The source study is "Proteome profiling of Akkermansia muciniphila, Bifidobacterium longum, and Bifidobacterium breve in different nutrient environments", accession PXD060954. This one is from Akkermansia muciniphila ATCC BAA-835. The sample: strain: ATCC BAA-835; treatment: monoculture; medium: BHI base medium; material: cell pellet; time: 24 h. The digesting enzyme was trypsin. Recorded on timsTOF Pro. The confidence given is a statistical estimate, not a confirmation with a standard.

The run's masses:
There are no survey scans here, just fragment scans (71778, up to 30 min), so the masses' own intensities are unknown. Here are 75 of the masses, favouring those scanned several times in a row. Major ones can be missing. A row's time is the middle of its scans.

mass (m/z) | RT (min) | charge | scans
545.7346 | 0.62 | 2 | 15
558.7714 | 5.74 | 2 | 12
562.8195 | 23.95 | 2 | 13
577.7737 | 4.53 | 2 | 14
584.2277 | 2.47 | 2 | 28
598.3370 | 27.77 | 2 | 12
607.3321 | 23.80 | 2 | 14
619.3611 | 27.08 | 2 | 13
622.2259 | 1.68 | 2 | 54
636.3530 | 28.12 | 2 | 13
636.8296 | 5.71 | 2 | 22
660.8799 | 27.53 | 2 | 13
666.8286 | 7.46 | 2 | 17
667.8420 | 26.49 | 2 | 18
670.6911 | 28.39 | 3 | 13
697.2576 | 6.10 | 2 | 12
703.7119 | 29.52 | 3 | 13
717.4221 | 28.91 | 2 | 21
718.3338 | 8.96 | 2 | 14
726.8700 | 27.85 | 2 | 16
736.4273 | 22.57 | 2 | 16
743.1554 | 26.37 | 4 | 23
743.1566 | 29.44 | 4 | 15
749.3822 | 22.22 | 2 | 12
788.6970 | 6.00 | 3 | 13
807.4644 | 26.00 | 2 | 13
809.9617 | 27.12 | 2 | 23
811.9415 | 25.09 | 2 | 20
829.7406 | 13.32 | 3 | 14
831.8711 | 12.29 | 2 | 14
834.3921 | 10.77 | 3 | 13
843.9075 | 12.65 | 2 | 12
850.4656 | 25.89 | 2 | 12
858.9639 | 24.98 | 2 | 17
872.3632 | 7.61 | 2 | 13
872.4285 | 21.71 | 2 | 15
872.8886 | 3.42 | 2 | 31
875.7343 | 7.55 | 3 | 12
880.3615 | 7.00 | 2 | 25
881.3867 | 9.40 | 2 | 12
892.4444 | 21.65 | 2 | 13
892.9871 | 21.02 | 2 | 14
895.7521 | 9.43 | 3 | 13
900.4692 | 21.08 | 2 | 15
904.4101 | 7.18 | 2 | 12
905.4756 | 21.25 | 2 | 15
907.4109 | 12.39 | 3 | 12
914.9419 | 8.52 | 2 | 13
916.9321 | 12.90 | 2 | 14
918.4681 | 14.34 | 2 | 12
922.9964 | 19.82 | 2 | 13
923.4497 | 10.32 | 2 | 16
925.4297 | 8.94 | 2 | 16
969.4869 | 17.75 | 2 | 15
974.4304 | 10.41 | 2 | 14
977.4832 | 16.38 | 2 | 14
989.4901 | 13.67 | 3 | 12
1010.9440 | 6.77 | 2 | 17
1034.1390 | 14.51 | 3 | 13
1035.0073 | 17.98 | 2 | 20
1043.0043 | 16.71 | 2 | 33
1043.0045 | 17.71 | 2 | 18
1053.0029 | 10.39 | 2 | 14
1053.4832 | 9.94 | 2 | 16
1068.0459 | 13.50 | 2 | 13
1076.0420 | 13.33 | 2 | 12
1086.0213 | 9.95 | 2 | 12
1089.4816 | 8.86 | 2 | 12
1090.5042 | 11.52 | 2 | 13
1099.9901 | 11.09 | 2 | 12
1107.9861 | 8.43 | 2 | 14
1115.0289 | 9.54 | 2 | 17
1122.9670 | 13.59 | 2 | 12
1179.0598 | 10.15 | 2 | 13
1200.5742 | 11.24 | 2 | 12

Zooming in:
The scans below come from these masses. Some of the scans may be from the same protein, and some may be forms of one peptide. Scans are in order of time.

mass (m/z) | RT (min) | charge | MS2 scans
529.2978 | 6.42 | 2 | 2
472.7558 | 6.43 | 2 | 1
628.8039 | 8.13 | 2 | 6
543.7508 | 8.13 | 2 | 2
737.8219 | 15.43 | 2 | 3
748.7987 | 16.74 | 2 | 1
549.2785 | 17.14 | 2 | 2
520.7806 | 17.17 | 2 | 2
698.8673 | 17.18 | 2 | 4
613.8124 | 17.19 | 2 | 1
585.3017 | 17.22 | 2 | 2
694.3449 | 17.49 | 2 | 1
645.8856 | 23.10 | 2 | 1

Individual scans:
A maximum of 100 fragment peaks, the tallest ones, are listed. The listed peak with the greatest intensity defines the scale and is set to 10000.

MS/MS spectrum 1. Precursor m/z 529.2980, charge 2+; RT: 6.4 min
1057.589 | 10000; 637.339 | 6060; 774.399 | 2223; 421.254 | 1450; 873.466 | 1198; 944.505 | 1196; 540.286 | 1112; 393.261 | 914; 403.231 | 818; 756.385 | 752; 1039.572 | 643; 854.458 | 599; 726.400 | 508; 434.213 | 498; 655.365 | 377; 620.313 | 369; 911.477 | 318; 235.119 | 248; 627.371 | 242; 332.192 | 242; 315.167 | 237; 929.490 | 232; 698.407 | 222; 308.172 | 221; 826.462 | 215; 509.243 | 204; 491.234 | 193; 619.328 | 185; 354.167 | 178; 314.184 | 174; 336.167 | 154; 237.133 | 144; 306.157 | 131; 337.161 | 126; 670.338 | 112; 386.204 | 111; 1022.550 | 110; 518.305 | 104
Rank 1: LAVHPHAQGK (prob. 0.99)
Peak identities:
mz,ion
235.119,internal-HP
237.133,internal-VH
306.157,internal-PHA
308.172,internal-AVH
314.184,y3-H2O
315.167,y3-NH3
332.192,y3
337.161,internal-HAQ
386.204,y4-NH3
393.261,a4
403.231,y4
421.254,b4
434.213,internal-PHAQ
491.234,internal-PHAQG
518.305,b5
540.286,y5
620.313,y6-NH3
627.371,a6
637.339,y6
655.365,b6
698.407,a7
726.400,b7
774.399,y7
826.462,a8
854.458,b8
873.466,y8
911.477,b9
944.505,y9
1057.589,precursor

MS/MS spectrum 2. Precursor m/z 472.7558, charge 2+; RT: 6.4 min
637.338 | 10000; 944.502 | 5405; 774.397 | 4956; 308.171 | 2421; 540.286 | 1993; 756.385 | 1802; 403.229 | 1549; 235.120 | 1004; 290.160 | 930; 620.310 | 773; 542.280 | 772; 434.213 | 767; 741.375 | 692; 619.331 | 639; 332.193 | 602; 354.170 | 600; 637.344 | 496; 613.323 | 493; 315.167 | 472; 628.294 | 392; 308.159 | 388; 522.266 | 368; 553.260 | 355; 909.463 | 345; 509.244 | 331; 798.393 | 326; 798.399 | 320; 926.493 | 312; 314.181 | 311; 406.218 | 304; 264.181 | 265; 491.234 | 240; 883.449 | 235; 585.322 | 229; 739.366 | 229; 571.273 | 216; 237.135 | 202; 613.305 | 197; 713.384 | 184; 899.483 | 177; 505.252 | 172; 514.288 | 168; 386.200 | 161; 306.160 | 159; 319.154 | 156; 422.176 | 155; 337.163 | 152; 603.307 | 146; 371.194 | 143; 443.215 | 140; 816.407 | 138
Against scan 1, the neutral mass is about 113.08 Da lighter. Shared peaks include scan 1's y3, y4, y5, y6 and y7. Moved by the same mass: that scan's b4 to 308.171 (b3 here), b6 to 542.280 (b5 here), b7 to 613.323 (b6 here), b8 to 741.375 (b7 here), b9 to 798.399 (b8 here).
Rank 1: AVHPHAQGK (prob. 0.99)
Peak identities:
mz,ion
290.160,b3-H2O
308.171,b3
314.181,y3-H2O
315.167,y3-NH3
332.193,y3
337.163,internal-HAQ
371.194,b7^2
386.200,y4-NH3
403.229,y4
434.213,internal-PHAQ
443.215,internal-HPHA
491.234,internal-PHAQG
514.288,a5
540.286,y5
542.280,b5
585.322,a6
613.323,b6
620.310,y6-NH3
637.344,y6
713.384,a7
741.375,b7
774.397,y7
798.399,b8
944.502,precursor

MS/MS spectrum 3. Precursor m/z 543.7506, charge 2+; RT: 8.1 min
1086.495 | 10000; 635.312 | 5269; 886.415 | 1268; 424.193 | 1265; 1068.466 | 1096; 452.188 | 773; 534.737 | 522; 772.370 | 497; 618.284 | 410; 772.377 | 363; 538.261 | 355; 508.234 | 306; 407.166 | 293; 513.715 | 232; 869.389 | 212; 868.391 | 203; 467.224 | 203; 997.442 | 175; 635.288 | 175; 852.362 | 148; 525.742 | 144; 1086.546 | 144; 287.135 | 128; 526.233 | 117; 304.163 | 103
Rank 1: AENHPAYER (prob. 0.99)
Peak identities:
mz,ion
287.135,a3
304.163,y2
424.193,a4
452.188,b4
467.224,y3
508.234,y8^2
538.261,y4
618.284,y5-NH3
635.312,y5
772.377,y6
869.389,y7-NH3
886.415,y7
997.442,y8-H2O
1086.495,precursor

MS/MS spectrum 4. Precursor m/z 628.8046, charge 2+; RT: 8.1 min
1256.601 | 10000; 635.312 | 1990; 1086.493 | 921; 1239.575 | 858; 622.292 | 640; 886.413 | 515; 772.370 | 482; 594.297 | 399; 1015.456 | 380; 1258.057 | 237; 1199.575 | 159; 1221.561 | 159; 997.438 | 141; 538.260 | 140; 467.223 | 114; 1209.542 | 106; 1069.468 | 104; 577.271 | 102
Against scan 3, this peptide measures about 170.11 Da heavier. Shared peaks include scan 3's y3, y4, y5, y6 and y7. Shifted by that mass: that scan's b4 to 622.292 (b6 here).
Rank 1: GLAENHPAYER (prob. 0.99)
Peak identities:
mz,ion
467.223,y3
538.260,y4
594.297,a6
622.292,b6
635.312,y5
772.370,y6
886.413,y7
997.438,y8-H2O
1015.456,y8
1069.468,y9-NH3
1086.493,y9
1199.575,y10
1256.601,precursor

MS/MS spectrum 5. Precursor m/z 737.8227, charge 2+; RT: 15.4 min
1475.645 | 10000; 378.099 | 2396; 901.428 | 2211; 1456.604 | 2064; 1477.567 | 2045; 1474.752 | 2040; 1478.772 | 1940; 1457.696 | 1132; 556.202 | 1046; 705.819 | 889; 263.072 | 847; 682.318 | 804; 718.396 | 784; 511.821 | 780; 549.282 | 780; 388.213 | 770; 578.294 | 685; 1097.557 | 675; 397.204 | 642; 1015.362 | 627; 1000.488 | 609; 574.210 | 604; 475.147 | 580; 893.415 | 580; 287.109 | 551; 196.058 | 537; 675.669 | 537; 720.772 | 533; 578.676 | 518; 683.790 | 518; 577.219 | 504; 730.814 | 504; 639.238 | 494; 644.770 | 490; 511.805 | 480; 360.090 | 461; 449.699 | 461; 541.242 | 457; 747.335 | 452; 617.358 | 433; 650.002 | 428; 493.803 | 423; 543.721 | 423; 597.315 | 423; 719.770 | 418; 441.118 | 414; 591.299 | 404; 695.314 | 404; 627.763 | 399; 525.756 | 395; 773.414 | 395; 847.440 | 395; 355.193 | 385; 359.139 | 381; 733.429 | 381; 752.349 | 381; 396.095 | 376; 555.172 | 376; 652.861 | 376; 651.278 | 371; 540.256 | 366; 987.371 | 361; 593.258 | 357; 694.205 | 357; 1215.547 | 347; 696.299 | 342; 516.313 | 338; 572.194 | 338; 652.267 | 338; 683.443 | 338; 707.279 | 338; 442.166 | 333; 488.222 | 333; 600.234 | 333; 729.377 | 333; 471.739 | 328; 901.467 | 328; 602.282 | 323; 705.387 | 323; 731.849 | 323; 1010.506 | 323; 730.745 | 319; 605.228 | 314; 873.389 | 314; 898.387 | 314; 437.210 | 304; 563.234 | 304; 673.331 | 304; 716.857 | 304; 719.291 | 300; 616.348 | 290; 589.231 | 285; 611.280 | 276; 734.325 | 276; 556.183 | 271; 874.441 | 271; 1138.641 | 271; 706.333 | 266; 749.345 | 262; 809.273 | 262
Rank 1: M(+15.99)DDPVYDYELAK (prob. 0.90)
Peak identities:
mz,ion
263.072,b2
360.090,b3-H2O
378.099,b3
475.147,b4
549.282,y9^2
556.202,b5-H2O
574.210,b5
705.819,precursor-CH4SO^2
901.428,y7
987.371,a8
1000.488,y8
1015.362,b8
1097.557,y9

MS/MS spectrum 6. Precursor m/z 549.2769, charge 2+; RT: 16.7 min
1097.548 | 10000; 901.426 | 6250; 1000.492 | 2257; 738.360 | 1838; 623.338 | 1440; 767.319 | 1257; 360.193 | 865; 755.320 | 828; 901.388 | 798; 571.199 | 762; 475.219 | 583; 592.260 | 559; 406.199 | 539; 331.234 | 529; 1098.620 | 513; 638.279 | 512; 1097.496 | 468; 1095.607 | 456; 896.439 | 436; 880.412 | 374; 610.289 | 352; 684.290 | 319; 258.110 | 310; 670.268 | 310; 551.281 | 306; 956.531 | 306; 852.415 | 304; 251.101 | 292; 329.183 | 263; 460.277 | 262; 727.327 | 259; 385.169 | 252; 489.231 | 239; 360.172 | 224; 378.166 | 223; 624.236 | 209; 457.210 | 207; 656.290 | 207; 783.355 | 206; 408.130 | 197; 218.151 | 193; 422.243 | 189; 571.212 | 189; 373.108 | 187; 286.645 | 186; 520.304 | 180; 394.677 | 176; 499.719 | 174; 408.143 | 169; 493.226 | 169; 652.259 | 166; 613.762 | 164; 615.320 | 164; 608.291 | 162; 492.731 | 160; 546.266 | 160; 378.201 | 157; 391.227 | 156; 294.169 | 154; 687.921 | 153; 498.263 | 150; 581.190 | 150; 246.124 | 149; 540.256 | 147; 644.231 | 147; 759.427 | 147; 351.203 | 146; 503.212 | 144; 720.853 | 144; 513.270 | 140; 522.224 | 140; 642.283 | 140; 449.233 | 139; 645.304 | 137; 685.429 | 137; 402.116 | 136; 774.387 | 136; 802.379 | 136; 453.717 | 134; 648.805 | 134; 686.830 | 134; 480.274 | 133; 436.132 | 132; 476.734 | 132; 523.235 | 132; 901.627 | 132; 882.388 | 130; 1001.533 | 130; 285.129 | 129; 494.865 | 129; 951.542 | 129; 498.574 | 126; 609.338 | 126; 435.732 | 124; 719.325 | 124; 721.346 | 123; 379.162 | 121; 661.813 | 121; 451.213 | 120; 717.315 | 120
Compared with scan 5, this peptide measures about 377.09 Da lighter. Shared peaks include scan 5's y7 and y8. Moved by the same mass: scan 5's b8 to 638.279 (b5 here).
Rank 1: PVYDYELAK (prob. 0.99)
Peak identities:
mz,ion
218.151,y2
331.234,y3
360.193,b3
378.166,internal-VYD
406.199,internal-YEL
451.213,y7^2
457.210,b4-H2O
460.277,y4
475.219,b4
571.199,internal-YDYE
610.289,a5
623.338,y5
638.279,b5
721.346,y6-NH3
738.360,y6
767.319,b6
852.415,a7
880.412,b7
901.426,y7
1000.492,y8
1097.548,precursor

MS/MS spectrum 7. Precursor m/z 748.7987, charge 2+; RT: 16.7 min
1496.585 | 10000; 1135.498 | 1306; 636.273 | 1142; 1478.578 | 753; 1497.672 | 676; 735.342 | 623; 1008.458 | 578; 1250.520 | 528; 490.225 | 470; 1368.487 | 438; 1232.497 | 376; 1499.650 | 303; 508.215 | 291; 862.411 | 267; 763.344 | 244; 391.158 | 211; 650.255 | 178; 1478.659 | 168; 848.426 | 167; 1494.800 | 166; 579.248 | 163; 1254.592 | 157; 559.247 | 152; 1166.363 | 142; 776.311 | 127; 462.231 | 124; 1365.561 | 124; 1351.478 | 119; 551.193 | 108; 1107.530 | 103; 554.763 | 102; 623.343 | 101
Rank 1: MDDPVYDYELAK with a calcium ion in place of two protons (+37.947 Da) (unlocalised) (prob. 0.40) or other (prob. 0.60)
Peak identities:
mz,ion
559.247,y9-H2O^2
623.343,y5
776.311,y6
1135.498,y9
1166.363,b9
1232.497,y10-H2O
1250.520,y10
1365.561,y11
1496.585,precursor

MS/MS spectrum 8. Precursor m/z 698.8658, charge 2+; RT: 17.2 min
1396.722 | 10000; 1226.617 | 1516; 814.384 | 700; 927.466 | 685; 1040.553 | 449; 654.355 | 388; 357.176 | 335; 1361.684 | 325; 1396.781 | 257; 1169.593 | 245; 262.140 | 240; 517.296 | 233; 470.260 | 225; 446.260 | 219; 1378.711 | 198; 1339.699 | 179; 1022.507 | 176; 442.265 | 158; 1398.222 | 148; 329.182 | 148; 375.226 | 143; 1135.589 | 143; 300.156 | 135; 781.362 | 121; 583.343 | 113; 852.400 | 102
Rank 1: GIGEILC(+57.02)HAAIDK (prob. 0.99)
Peak identities:
mz,ion
262.140,y2
300.156,internal-IGE
329.182,a4
357.176,b4
375.226,y3
442.265,a5
446.260,y4
470.260,b5
517.296,y5
583.343,b6
654.355,y6
814.384,y7
927.466,y8
1022.507,b10
1040.553,y9
1135.589,b11
1169.593,y10
1226.617,y11
1339.699,y12
1396.722,precursor

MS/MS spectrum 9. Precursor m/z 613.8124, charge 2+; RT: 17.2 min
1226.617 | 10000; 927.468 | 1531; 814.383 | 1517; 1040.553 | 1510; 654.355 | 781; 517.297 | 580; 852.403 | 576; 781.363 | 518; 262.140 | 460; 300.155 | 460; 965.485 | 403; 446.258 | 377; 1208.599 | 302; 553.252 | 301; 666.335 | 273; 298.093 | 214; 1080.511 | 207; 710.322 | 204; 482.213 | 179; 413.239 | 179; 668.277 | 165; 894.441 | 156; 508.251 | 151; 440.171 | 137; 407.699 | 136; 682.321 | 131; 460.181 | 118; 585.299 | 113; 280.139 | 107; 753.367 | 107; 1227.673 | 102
Against scan 8, the neutral mass is about 170.11 Da lighter. Recurring here: scan 8's y2, y4, y5, y6, y7, y8 and y9. Shifted by that mass: that scan's b5 to 300.155 (b3 here), b6 to 413.239 (b4 here), b10 to 852.403 (b8 here), b11 to 965.485 (b9 here).
Rank 1: GEILC(+57.02)HAAIDK (prob. 0.99)
Peak identities:
mz,ion
262.140,y2
280.139,internal-HAA
298.093,internal-C(+57.02)H
300.155,b3
407.699,y7^2
413.239,b4
440.171,internal-C(+57.02)HAA
446.258,y4
482.213,internal-LC(+57.02)HA
517.297,y5
585.299,y10^2
654.355,y6
710.322,b6
753.367,a7
781.363,b7
814.383,y7
852.403,b8
927.468,y8
965.485,b9
1040.553,y9
1080.511,b10
1226.617,precursor

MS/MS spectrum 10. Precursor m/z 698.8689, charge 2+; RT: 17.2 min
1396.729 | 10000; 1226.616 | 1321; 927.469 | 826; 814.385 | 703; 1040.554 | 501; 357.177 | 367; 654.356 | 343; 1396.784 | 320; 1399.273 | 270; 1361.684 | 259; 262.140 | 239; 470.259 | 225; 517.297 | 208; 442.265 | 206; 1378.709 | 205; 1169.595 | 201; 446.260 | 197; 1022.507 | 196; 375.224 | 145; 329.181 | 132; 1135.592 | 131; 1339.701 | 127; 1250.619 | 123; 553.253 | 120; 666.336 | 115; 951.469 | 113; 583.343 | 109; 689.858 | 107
Same precursor as scan 8 and at about the same time. Recurring here: that scan's y5, y6, y7, y8, y9, y10, y11 and y12.
Rank 1: GIGEILC(+57.02)HAAIDK (prob. 0.90)
Peak identities:
mz,ion
262.140,y2
329.181,a4
357.177,b4
375.224,y3
442.265,a5
446.260,y4
470.259,b5
517.297,y5
583.343,b6
654.356,y6
689.858,precursor-H2O^2
814.385,y7
927.469,y8
951.469,b9
1022.507,b10
1040.554,y9
1135.592,b11
1169.595,y10
1226.616,y11
1250.619,b12
1339.701,y12
1396.729,precursor

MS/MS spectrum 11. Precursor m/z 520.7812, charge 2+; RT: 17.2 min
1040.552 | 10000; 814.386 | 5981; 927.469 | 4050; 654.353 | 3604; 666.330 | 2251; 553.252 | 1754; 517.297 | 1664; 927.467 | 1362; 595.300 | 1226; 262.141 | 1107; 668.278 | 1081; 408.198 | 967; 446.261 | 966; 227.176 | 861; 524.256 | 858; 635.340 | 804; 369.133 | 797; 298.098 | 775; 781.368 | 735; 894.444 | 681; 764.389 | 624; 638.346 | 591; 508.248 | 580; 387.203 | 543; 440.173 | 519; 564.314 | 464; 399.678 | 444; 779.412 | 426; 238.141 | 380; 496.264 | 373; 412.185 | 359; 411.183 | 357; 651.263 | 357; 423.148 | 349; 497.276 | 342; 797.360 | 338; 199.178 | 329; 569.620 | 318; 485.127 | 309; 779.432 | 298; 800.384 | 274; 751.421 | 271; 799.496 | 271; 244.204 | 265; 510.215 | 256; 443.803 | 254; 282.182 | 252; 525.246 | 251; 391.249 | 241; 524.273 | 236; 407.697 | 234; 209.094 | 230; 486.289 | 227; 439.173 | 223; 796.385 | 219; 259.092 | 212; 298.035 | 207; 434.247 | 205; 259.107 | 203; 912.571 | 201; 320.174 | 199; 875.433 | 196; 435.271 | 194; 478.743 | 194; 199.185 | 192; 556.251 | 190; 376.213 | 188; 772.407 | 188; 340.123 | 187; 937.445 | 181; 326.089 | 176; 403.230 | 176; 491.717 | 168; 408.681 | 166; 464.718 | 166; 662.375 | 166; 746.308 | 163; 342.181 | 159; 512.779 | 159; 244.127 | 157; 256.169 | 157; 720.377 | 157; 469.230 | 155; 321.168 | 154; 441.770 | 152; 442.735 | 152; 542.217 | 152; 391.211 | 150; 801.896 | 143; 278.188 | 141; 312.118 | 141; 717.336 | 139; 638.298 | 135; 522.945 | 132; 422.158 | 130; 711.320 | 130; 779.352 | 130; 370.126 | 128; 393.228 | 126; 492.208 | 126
Against scan 9, the neutral mass is about 186.06 Da lighter. The peaks in common include that scan's y2, y4, y5, y6, y7, y7^2 and y8. Shifted by that mass: that scan's b4 to 227.176 (b2 here), b7 to 595.300 (b5 here), b8 to 666.330 (b6 here), b9 to 779.432 (b7 here), b10 to 894.444 (b8 here).
Rank 1: ILC(+57.02)HAAIDK (prob. 0.99)
Peak identities:
mz,ion
199.178,a2
227.176,b2
244.127,y2-H2O
262.141,y2
298.098,internal-C(+57.02)H
369.133,internal-C(+57.02)HA
387.203,b3
407.697,y7^2
411.183,internal-LC(+57.02)H
440.173,internal-C(+57.02)HAA
446.261,y4
517.297,y5
524.273,b4
595.300,b5
638.346,a6
654.353,y6
666.330,b6
779.432,b7
796.385,y7-H2O
797.360,y7-NH3
814.386,y7
894.444,b8
927.469,y8
1040.552,precursor

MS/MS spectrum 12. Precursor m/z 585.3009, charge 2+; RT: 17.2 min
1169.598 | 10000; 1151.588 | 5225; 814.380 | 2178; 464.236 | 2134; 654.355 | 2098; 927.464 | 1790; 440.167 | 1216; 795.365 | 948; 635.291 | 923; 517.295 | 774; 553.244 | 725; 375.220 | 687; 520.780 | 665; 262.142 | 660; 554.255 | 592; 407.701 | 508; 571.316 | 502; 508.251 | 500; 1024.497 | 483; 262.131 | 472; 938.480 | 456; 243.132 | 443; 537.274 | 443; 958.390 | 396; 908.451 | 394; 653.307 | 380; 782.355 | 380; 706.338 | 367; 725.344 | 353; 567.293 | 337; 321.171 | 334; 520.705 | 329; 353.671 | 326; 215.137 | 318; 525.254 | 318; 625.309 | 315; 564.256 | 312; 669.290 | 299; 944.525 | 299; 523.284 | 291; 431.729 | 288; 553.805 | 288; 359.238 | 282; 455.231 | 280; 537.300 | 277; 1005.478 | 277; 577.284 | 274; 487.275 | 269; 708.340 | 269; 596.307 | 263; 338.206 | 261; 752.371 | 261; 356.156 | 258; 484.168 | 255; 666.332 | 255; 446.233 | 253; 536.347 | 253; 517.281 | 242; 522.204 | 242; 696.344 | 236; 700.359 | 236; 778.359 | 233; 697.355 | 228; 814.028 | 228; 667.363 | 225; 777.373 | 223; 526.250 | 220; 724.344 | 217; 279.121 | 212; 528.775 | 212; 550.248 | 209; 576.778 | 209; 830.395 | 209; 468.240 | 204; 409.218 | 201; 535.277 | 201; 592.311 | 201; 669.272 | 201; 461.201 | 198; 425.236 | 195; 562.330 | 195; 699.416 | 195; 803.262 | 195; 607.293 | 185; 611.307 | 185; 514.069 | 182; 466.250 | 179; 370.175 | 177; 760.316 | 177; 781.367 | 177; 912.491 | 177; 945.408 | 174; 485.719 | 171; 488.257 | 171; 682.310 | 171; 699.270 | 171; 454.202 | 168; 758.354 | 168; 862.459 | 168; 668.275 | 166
Compared with scan 9, this peptide measures about 57.02 Da lighter. Shared peaks include scan 9's y2, y5, y6, y7, y7^2 and y8. Shifted by that mass: scan 9's b3 to 243.132 (b2 here), b6 to 653.307 (b5 here), b7 to 724.344 (b6 here), b8 to 795.365 (b7 here), b9 to 908.451 (b8 here).
Rank 1: EILC(+57.02)HAAIDK (prob. 0.99)
Peak identities:
mz,ion
215.137,a2
243.132,b2
262.142,y2
338.206,b3-H2O
353.671,b6-H2O^2
375.220,y3
407.701,y7^2
440.167,internal-C(+57.02)HAA
455.231,y8-H2O^2
464.236,y8^2
517.295,y5
520.780,y9^2
576.778,precursor-NH3^2
577.284,precursor-NH3^2 M+1
625.309,a5
635.291,b5-H2O
653.307,b5
654.355,y6
696.344,a6
706.338,b6-H2O
724.344,b6
777.373,b7-H2O
795.365,b7
814.380,y7
908.451,b8
927.464,y8
1005.478,b9-H2O
1169.598,precursor

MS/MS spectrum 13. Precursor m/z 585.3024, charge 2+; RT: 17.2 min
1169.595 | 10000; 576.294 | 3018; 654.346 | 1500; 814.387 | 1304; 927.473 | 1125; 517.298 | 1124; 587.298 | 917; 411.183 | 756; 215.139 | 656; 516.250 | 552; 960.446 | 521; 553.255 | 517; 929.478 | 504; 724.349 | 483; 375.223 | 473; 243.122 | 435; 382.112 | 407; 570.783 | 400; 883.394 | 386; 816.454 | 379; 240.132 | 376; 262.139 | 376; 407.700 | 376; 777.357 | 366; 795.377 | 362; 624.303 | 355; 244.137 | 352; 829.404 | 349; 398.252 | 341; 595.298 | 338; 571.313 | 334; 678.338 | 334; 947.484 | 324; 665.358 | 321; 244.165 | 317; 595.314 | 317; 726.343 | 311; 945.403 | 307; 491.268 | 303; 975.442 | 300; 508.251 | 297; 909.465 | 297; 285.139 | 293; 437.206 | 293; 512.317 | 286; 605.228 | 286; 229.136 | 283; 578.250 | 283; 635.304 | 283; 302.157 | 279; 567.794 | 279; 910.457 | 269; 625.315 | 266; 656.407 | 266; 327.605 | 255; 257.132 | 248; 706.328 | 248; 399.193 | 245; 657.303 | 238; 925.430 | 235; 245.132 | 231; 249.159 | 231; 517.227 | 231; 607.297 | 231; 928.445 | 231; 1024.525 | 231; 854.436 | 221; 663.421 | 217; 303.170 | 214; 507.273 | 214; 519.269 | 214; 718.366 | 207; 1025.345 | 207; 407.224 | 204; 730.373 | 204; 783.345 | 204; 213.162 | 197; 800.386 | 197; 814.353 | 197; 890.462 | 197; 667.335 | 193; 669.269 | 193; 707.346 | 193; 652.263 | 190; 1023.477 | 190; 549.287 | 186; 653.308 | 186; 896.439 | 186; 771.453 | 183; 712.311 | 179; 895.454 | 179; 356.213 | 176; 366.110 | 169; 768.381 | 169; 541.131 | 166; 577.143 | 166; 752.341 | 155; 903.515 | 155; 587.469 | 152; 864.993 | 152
Same precursor as scan 12 and at about the same time. Recurring here: scan 12's b7, y2, y3, y5, y6, y7, y7^2 and y8.
Rank 1: EILC(+57.02)HAAIDK (prob. 0.99)
Peak identities:
mz,ion
215.139,a2
262.139,y2
356.213,b3
375.223,y3
407.700,y7^2
411.183,internal-LC(+57.02)H
516.250,b4
517.298,y5
576.294,precursor-H2O^2
625.315,a5
635.304,b5-H2O
653.308,b5
654.346,y6
706.328,b6-H2O
724.349,b6
777.357,b7-H2O
795.377,b7
814.387,y7
890.462,b8-H2O
909.465,y8-H2O
910.457,y8-NH3
927.473,y8
1023.477,b9
1169.595,precursor

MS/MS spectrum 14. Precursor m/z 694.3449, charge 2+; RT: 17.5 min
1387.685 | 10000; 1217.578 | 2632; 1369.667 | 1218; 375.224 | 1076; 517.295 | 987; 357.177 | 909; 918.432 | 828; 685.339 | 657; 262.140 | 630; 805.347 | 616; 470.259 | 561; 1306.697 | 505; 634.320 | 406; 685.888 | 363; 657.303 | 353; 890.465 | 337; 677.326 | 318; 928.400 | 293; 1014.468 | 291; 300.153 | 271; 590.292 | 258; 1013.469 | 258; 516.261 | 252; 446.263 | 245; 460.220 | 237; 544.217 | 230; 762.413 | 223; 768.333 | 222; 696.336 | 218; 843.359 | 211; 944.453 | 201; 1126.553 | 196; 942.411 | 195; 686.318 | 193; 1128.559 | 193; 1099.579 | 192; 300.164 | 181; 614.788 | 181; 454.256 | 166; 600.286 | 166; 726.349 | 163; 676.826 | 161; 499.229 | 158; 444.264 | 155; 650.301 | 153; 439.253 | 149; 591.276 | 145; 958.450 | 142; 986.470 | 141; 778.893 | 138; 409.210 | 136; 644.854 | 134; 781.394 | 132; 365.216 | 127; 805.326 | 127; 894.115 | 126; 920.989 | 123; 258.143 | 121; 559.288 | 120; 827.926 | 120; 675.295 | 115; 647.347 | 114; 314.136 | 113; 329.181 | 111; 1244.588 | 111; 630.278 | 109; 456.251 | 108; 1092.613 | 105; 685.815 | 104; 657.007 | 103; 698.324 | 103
Against scan 8, the neutral mass is about 9.04 Da lighter. Shared peaks include that scan's b4, b5, y2, y3, y4 and y5. Moved by the same mass: that scan's b10 to 1013.469, b11 to 1126.553, y7 to 805.347, y8 to 918.432, y11 to 1217.578.
Rank 1: GIGEILC(+47.98)HAAIDK (prob. 0.90)
Peak identities:
mz,ion
262.140,y2
300.153,internal-IGE
329.181,a4
357.177,b4
375.224,y3
446.263,y4
470.259,b5
516.261,y9^2
517.295,y5
600.286,y11-H2O^2
685.339,precursor-H2O^2
805.347,y7
918.432,y8
1013.469,b10
1014.468,b10 M+1
1126.553,b11
1217.578,y11
1387.685,precursor

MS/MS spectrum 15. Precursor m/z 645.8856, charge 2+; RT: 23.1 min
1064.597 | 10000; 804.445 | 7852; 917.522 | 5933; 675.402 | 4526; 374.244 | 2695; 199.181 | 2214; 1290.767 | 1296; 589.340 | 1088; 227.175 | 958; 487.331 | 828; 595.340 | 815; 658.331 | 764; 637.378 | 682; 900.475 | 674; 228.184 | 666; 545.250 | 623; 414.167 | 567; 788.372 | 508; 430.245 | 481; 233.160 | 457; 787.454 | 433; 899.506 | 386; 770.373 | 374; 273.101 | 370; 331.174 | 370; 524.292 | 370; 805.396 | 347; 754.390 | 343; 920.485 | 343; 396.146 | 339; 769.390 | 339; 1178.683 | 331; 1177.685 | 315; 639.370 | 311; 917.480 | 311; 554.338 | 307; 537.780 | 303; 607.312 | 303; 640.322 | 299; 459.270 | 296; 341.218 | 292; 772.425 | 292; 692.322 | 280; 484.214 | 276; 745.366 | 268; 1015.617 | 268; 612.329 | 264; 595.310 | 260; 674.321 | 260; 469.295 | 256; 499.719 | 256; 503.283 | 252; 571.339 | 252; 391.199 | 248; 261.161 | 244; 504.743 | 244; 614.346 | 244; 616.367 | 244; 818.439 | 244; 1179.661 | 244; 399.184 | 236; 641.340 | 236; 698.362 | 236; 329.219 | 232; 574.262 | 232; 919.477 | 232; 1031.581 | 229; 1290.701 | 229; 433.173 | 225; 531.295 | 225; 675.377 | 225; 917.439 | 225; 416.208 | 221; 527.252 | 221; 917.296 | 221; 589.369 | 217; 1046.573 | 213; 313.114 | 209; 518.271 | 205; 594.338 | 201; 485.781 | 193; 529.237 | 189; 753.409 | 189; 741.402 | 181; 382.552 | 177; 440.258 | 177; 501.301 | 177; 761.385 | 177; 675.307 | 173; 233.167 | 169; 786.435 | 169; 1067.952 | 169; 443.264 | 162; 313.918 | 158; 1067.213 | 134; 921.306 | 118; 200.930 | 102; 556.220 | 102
Rank 1: ILFLESNTLLK (prob. 0.99)
Peak identities:
mz,ion
199.181,a2
227.175,b2
261.161,internal-LF
374.244,b3
459.270,y8^2
487.331,b4
503.283,internal-LFLE
524.292,y9-NH3^2
571.339,y5-NH3
589.340,y10^2
616.367,b5
637.378,precursor-NH3^2
675.402,y6
786.435,y7-H2O
804.445,y7
899.506,y8-H2O
900.475,b8-H2O
917.522,y8
1031.581,b9
1046.573,y9-H2O
1064.597,y9
1177.685,y10
1178.683,y10 M+1
1290.767,precursor

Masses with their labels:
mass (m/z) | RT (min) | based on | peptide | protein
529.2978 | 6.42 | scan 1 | LAVHPHAQGK | Transcriptional regulator, MarR family with acetyltransferase activity (B2UQD2)
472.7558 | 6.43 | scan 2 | AVHPHAQGK | Transcriptional regulator, MarR family with acetyltransferase activity (B2UQD2)
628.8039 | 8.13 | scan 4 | GLAENHPAYER | Transcriptional regulator, MarR family with acetyltransferase activity (B2UQD2)
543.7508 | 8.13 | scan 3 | AENHPAYER | Transcriptional regulator, MarR family with acetyltransferase activity (B2UQD2)
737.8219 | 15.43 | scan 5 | M(+15.99)DDPVYDYELAK | Transcriptional regulator, MarR family with acetyltransferase activity (B2UQD2)
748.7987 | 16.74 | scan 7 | MDDPVYDYELAK plus a calcium ion in place of two protons (+37.947 Da), site not determined (only a guess) | Transcriptional regulator, MarR family with acetyltransferase activity (B2UQD2), if the peptide is right
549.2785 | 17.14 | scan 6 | PVYDYELAK | Transcriptional regulator, MarR family with acetyltransferase activity (B2UQD2)
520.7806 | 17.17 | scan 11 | ILC(+57.02)HAAIDK | Transcriptional regulator, MarR family with acetyltransferase activity (B2UQD2)
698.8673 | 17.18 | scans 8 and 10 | GIGEILC(+57.02)HAAIDK | Transcriptional regulator, MarR family with acetyltransferase activity (B2UQD2)
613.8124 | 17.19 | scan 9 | GEILC(+57.02)HAAIDK | Transcriptional regulator, MarR family with acetyltransferase activity (B2UQD2)
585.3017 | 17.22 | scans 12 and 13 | EILC(+57.02)HAAIDK | Transcriptional regulator, MarR family with acetyltransferase activity (B2UQD2)
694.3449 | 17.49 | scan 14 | GIGEILC(+47.98)HAAIDK | Transcriptional regulator, MarR family with acetyltransferase activity (B2UQD2)
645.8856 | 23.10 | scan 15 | ILFLESNTLLK | Transcriptional regulator, MarR family with acetyltransferase activity (B2UQD2)

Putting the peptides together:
- Scans 1, 2, 3, 4, 5, 6, 8, 9, 10, 11, 12, 13, 14 and 15: 11 peptides of Transcriptional regulator, MarR family with acetyltransferase activity (Amuc_0834, B2UQD2). These scans cover residues 232-266, 274-284 and 297-307 of its 318 residues. Scan 7 may belong here too.